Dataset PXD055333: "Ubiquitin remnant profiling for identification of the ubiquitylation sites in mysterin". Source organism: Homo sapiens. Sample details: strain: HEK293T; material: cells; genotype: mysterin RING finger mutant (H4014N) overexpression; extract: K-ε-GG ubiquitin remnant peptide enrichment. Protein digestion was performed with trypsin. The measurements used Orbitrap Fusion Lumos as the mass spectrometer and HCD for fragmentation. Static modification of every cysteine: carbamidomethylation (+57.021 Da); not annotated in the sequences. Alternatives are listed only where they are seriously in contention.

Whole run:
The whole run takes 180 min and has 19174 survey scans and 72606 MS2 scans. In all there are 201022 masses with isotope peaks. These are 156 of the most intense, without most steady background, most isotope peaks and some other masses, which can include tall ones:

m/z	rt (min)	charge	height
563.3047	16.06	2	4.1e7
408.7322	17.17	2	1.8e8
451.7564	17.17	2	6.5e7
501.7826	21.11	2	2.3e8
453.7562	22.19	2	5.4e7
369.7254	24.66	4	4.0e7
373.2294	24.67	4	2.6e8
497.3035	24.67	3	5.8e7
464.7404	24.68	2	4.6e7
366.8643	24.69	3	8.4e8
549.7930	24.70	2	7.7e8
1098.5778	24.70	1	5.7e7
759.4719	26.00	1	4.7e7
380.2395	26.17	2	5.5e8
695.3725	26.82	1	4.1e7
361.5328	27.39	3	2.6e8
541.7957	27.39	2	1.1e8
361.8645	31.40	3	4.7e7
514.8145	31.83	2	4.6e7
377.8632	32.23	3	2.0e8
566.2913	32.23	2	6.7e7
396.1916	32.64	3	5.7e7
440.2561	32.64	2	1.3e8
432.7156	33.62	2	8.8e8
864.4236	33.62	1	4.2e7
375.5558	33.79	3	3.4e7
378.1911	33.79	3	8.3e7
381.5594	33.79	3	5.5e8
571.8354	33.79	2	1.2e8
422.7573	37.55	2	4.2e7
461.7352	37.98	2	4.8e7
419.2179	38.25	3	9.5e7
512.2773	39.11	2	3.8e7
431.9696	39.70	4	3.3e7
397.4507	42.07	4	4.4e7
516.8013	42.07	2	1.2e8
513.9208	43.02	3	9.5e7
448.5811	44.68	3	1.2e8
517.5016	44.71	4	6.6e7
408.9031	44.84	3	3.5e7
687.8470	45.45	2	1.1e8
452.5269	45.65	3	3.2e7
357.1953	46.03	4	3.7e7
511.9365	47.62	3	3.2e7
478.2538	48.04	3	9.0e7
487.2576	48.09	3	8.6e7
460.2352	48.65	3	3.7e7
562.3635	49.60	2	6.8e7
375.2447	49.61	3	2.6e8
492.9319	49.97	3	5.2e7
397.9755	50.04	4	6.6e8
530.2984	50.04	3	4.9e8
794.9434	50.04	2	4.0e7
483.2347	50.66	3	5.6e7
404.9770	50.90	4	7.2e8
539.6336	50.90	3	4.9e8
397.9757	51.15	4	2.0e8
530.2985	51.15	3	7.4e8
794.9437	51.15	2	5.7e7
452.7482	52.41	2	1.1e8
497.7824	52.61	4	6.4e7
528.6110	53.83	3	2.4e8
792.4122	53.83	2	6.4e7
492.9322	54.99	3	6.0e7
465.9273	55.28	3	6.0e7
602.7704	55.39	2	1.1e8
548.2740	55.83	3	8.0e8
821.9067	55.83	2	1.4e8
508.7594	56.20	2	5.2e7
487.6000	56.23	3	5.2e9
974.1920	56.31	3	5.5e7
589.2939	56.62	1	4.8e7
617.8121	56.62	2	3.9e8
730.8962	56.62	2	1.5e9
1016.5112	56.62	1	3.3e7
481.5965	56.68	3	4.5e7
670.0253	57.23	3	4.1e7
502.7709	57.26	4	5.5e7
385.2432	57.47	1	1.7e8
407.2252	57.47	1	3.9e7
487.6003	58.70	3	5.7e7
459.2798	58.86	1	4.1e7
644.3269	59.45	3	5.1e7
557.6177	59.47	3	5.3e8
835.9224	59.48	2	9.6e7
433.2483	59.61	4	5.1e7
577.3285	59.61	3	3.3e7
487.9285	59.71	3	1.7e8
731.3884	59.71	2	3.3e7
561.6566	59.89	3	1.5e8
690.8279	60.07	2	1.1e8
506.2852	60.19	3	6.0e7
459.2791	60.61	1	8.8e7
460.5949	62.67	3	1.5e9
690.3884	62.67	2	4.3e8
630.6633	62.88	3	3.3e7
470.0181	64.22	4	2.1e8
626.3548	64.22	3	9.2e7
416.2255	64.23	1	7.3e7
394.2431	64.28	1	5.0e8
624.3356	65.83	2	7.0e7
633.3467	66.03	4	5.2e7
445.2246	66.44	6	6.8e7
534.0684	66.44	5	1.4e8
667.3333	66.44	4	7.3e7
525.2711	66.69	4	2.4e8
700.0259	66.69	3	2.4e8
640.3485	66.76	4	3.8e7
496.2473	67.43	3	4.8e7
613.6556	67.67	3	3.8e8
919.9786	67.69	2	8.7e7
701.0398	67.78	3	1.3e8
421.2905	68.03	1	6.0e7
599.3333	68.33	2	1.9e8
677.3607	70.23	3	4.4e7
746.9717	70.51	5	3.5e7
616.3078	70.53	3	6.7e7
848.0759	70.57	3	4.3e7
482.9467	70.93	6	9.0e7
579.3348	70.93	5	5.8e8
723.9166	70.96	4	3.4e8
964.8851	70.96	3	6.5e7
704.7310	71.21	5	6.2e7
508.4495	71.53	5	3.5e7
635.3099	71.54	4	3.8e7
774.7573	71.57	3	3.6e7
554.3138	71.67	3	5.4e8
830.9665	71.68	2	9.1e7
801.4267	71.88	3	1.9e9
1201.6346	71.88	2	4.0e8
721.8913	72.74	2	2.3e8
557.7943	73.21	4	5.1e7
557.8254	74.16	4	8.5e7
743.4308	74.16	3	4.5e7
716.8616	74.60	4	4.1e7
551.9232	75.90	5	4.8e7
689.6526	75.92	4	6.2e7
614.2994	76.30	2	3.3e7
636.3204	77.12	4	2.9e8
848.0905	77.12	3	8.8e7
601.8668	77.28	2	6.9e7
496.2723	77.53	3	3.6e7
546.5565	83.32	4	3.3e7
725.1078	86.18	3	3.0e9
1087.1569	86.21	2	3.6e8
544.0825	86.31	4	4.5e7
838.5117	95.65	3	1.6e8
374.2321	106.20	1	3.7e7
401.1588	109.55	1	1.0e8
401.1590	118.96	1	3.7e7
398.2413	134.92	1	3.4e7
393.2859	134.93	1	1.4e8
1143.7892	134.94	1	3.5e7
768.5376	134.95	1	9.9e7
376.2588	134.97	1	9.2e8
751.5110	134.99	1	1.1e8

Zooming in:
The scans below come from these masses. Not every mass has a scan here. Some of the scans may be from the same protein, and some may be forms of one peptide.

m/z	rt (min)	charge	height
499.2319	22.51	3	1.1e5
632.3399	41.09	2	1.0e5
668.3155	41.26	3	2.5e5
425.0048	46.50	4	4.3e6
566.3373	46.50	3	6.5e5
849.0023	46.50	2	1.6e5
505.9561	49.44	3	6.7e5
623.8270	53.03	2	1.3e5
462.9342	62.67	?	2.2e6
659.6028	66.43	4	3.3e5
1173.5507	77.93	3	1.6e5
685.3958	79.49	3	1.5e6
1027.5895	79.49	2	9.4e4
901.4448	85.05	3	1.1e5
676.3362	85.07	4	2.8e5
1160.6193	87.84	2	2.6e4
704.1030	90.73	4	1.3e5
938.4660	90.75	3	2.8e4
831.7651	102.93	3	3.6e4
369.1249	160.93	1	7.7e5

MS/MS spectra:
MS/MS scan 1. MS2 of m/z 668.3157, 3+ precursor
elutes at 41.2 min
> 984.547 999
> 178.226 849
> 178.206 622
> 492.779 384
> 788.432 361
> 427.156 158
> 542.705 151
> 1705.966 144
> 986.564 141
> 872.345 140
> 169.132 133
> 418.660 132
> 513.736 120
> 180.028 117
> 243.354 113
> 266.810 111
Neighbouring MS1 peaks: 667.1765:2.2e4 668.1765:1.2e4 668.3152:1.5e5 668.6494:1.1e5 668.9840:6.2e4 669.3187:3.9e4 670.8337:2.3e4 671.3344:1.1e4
ID: QSGDGQESTEPVENK[GG]VGK
Confidence: 0.50
Not ruled out: QSGDGQESTEPVENKVGK[GG], probability 0.10
Localization is not certain.
Ion assignments (top candidate): 427.156 b5-H2O; 492.779 y8²⁺; 788.432 y6; 872.345 b9-H2O; 984.547 y8

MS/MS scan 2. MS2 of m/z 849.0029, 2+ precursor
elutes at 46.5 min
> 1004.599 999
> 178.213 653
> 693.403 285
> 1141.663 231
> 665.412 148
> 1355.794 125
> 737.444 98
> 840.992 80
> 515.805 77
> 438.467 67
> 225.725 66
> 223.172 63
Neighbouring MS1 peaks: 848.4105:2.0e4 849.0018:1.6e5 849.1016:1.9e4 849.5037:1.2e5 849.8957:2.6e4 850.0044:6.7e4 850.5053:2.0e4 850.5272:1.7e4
ID: VK[GG]TLHPAVHAGILAR
Confidence: 0.90
Not ruled out: nothing close
Ion assignments: 665.412 a5; 693.403 b5; 737.444 y7; 1004.599 y10; 1141.663 y11; 1355.794 y13

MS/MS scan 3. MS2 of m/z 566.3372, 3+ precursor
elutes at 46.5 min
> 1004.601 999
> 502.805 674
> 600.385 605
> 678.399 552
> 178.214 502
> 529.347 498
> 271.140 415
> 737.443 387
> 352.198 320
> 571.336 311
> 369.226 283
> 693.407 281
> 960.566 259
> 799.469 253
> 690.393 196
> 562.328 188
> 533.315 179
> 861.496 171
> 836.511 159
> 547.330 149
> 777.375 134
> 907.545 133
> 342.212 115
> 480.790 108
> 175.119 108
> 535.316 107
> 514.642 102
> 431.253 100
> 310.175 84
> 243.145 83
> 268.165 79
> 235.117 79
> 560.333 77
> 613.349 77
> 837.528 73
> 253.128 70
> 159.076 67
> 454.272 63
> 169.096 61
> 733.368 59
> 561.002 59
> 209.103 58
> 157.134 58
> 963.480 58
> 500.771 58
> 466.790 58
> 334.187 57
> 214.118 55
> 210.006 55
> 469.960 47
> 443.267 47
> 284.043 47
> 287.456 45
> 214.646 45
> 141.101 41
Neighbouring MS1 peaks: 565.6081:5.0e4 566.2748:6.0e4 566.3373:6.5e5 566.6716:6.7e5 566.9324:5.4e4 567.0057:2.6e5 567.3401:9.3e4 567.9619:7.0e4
Same neutral mass as scan 2, in a different charge state and at about the same time. Shared peaks include scan 2's b5, y7 and y10.
ID: VK[GG]TLHPAVHAGILAR
Confidence: 0.99
Not ruled out: nothing close
Ion assignments: 141.101 int PA-CO; 169.096 int PA; 175.119 y1; 209.103 int HA; 268.165 int PAV; 334.187 int TLH-H2O; 342.212 b2; 352.198 int TLH; 369.226 y7²⁺; 431.253 b7²⁺; 443.267 b3; 480.790 b8²⁺; 502.805 y10²⁺; 529.347 y5; 533.315 y14³⁺; 560.333 p-H2O³⁺; 571.336 y11²⁺; 600.385 y6; 613.349 b11²⁺; 678.399 y13²⁺; 693.407 b5; 737.443 y7; 799.469 y14²⁺; 836.511 y8; 861.496 b7; 907.545 y9; 960.566 b8; 1004.601 y10

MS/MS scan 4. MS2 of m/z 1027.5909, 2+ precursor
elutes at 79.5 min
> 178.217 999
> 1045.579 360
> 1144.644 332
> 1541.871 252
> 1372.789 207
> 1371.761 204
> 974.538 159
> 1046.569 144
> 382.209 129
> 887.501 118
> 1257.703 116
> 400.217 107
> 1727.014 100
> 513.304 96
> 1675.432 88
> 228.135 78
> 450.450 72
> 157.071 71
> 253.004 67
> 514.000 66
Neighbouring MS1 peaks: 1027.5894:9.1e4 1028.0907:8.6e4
ID: NLTALGLNLVASGGTAK[GG]ALR
Confidence: 0.90
Not ruled out: nothing close
Ion assignments: 228.135 b2; 382.209 b4-H2O; 400.217 b4; 513.304 b5; 887.501 y8; 974.538 y9; 1045.579 y10; 1144.644 y11; 1257.703 y12; 1371.761 y13; 1541.871 y15

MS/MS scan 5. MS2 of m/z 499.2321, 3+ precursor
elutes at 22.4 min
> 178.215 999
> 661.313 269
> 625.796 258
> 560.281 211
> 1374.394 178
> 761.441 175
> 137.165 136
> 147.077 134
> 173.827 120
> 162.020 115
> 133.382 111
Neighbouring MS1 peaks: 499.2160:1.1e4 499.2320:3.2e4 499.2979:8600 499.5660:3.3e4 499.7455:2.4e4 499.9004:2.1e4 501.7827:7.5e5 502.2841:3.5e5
ID: SSAMDENSEKK[GG]R
Confidence: 0.50
Not ruled out: SSAMDENSEK[GG]KR, probability 0.40
Localization is not certain.
Ion assignments (top candidate): 147.077 a2; 560.281 y8²⁺; 625.796 y9²⁺; 661.313 y10²⁺; 761.441 y5

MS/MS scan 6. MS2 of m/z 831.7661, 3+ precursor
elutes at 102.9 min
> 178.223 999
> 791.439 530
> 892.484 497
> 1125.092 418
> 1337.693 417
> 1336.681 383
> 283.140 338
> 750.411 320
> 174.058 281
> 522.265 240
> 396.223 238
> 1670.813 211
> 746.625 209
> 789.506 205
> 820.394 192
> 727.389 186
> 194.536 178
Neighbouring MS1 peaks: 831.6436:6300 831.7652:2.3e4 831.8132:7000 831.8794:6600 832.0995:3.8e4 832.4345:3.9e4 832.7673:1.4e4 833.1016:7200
ID: [Acetyl]-MAPGQLALFSVSDK[GG]TGLVEFAR
Confidence: 0.90
Not ruled out: nothing close
Ion assignments: 174.058 b1; 283.140 int PGQ; 396.223 y7²⁺; 522.265 y4; 791.439 y7; 892.484 y8; 1125.092 y20²⁺; 1336.681 y11; 1337.693 y11 iso1

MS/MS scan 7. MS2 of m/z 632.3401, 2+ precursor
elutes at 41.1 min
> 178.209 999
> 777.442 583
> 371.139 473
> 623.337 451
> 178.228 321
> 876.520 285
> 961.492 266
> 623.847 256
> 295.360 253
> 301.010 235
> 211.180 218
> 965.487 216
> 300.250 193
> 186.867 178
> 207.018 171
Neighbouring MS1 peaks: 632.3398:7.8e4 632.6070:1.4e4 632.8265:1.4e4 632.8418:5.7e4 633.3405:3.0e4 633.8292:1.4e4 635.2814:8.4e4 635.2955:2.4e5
ID: QMQVSLTSK[GG]K
Confidence: 0.55
Not ruled out: nothing close
Ion assignments: 371.139 b3-NH3; 623.337 p-H2O²⁺; 777.442 y6; 876.520 y7

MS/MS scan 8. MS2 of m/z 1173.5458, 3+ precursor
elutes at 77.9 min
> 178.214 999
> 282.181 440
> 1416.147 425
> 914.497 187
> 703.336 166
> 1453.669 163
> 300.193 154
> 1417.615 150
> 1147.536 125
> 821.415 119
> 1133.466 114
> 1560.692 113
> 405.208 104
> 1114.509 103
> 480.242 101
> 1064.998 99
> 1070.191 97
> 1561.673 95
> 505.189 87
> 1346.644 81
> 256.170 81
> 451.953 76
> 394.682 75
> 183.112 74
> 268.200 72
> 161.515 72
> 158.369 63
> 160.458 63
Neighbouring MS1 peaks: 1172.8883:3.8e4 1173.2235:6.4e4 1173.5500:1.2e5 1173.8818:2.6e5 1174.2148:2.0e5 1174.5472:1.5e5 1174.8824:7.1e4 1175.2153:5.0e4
ID: VTVVCEPEDYVVVSTEMQSSESK[GG]DTSLETR
Confidence: 0.90
Not ruled out: nothing close
Ion assignments: 183.112 b2-H2O; 282.181 b3-H2O; 300.193 b3; 405.208 y3; 703.336 int PEDYVV; 821.415 y7; 1064.998 y18²⁺; 1114.509 y19²⁺; 1416.147 y24²⁺; 1453.669 y12; 1560.692 y26²⁺

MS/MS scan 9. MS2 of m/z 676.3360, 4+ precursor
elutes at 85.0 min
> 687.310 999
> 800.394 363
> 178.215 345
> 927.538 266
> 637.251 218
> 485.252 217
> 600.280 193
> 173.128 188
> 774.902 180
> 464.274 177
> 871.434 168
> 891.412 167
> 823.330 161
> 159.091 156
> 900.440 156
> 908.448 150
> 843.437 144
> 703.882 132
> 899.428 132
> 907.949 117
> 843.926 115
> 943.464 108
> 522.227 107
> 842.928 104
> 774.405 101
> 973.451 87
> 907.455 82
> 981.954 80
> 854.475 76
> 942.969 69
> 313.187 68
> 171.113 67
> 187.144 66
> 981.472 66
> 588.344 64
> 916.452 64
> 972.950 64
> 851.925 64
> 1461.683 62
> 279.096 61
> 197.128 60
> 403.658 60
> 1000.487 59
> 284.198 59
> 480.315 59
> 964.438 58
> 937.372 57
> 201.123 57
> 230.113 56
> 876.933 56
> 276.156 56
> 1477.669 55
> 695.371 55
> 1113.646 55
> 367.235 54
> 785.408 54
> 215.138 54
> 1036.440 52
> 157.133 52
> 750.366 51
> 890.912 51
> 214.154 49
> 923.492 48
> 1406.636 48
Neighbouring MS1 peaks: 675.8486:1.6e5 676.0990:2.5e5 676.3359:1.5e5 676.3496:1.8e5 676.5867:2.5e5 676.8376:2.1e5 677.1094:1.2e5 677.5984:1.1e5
ID: QLALK[GG]AFTHTAQYDEAISDYFR
Confidence: 0.90
Not ruled out: nothing close
Ion assignments: 173.128 int IS-CO; 201.123 int IS; 214.154 a2; 279.096 int YD; 313.187 b3; 485.252 y3; 600.280 y4; 687.310 y5; 703.882 b12-H2O²⁺; 785.408 b13-H2O²⁺; 800.394 y6; 842.928 b14-H2O²⁺; 843.437 b14-H2O²⁺ iso1; 851.925 b14²⁺; 871.434 y7; 907.455 b15-H2O²⁺; 907.949 b15-NH3²⁺; 908.448 b15-NH3²⁺ iso1; 916.452 b15²⁺; 942.969 b16-H2O²⁺; 943.464 b16-NH3²⁺; 973.451 y16-H2O²⁺; 1000.487 y8; 1406.636 y11; 1477.669 y12

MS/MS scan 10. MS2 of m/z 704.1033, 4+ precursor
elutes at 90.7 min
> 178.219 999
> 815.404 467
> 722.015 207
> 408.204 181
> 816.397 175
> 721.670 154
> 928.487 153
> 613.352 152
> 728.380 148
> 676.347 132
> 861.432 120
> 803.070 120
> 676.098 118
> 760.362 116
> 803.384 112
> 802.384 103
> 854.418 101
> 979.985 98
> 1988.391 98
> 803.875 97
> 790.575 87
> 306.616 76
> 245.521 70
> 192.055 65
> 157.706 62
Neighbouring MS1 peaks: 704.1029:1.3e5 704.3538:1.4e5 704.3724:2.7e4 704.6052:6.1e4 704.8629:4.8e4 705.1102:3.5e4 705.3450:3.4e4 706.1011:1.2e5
ID: [Gln->pyro-Glu]-QLALK[GG]AFTHTAQYDEAISDYFRK
Confidence: 0.90
Not ruled out: nothing close
Ion assignments: 408.204 y6²⁺; 613.352 y4; 676.347 y22⁴⁺; 721.670 y18³⁺; 728.380 y5; 802.384 y19³⁺; 803.384 y13²⁺; 815.404 y6; 928.487 y7

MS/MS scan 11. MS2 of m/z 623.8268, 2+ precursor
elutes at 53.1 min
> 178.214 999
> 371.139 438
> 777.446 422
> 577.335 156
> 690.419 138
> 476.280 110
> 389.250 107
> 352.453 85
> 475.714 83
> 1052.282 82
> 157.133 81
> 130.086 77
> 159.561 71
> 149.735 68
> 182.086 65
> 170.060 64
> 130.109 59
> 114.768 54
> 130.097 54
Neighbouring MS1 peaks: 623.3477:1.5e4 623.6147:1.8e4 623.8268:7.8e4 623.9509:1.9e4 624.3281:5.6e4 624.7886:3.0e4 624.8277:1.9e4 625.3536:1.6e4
ID: [Gln->pyro-Glu]-QMQVSLTSK[GG]K
Confidence: 0.95
Not ruled out: [Gln->pyro-Glu]-QMQVSLTSKK[GG], probability 0.05
Localization is not certain.
Ion assignments (top candidate): 130.086 y1-NH3; 371.139 b3; 389.250 y2; 476.280 y3; 577.335 y4; 690.419 y5; 777.446 y6

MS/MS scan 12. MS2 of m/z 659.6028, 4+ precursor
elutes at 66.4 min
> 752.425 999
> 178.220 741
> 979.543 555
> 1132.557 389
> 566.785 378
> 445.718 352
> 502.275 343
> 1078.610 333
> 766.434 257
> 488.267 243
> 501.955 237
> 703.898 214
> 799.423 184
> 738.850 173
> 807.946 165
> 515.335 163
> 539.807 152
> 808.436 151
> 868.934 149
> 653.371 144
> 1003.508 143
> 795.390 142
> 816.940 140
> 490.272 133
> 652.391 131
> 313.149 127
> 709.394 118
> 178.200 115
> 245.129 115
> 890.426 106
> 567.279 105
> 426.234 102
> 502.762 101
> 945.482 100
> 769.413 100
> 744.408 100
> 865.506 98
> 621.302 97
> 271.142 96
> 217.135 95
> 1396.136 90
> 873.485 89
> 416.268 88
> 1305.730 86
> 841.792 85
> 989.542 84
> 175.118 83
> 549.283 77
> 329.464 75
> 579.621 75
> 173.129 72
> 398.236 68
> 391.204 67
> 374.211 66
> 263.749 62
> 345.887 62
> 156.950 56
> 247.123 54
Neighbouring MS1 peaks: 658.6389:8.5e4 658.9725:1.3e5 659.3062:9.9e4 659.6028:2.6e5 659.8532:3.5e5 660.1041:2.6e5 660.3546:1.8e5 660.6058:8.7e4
ID: SK[GG]RPFCIEPTNIVNVNHVIQR
Confidence: 0.99
Not ruled out: nothing close
Ion assignments: 175.118 y1; 217.135 int PF-CO; 245.129 int PF; 313.149 b2-NH3; 416.268 y3; 426.234 int PTNI; 445.718 b6²⁺; 490.272 y8²⁺; 501.955 y13³⁺; 515.335 y4; 539.807 y9²⁺; 566.785 b8²⁺; 652.391 y5; 653.371 y11²⁺; 703.898 y12²⁺; 752.425 y13²⁺; 766.434 y6; 769.413 y19³⁺; 807.946 y14-H2O²⁺; 808.436 y14-NH3²⁺; 816.940 y14²⁺; 865.506 y7; 873.485 y15²⁺; 890.426 b6; 979.543 y8; 1003.508 b7; 1078.610 y9; 1132.557 b8; 1305.730 y11

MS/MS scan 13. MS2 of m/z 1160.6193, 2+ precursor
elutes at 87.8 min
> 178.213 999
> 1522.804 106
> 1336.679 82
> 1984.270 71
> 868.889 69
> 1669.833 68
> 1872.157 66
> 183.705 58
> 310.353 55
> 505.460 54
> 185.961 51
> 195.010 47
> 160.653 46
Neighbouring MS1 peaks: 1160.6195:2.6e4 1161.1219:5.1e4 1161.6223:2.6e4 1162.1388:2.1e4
ID: APGQLALFSVSDK[GG]TGLVEFAR
Confidence: 0.60
Not ruled out: nothing close
Ion assignments: 1336.679 y11; 1522.804 y13; 1669.833 y14

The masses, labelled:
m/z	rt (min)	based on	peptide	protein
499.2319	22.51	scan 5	SSAMDENSEKK[GG]R (site uncertain)	F2RL1
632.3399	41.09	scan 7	QMQVSLTSK[GG]K (uncertain)	F2RL1, if the peptide is right
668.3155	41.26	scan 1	QSGDGQESTEPVENK[GG]VGK (uncertain)	CASC3, if the peptide is right
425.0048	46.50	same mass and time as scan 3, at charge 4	VK[GG]TLHPAVHAGILAR	ATIC
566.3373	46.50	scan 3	VK[GG]TLHPAVHAGILAR	ATIC
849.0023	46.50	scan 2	VK[GG]TLHPAVHAGILAR	ATIC
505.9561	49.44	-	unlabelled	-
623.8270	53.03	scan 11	[Gln->pyro-Glu]-QMQVSLTSK[GG]K (site uncertain)	F2RL1
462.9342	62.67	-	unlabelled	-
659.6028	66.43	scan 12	SK[GG]RPFCIEPTNIVNVNHVIQR	SLC38A9
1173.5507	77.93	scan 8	VTVVCEPEDYVVVSTEMQSSESK[GG]DTSLETR	ATIC
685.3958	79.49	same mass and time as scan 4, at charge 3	NLTALGLNLVASGGTAK[GG]ALR	ATIC
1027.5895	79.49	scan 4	NLTALGLNLVASGGTAK[GG]ALR	ATIC
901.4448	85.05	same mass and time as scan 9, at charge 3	QLALK[GG]AFTHTAQYDEAISDYFR	ATIC
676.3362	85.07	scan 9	QLALK[GG]AFTHTAQYDEAISDYFR	ATIC
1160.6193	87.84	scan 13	APGQLALFSVSDK[GG]TGLVEFAR (uncertain)	ATIC, if the peptide is right
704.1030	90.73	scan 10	[Gln->pyro-Glu]-QLALK[GG]AFTHTAQYDEAISDYFRK	ATIC
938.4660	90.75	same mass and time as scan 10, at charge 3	[Gln->pyro-Glu]-QLALK[GG]AFTHTAQYDEAISDYFRK	ATIC
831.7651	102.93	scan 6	[Acetyl]-MAPGQLALFSVSDK[GG]TGLVEFAR	ATIC
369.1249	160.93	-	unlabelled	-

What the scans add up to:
- Scans 2, 3, 4, 6, 8, 9 and 10: 6 peptides of Bifunctional purine biosynthesis protein ATIC (ATIC, P31939). These scans cover residues 1-42, 65-79, 142-171 and 173-195 of its 592 residues. Scan 13 may belong here too.
- Scans 5 and 11: 2 peptides of Proteinase-activated receptor 2 (F2RL1, P55085). These scans cover residues 271-282 and 369-378 of its 397 residues. Scan 7 may belong here too.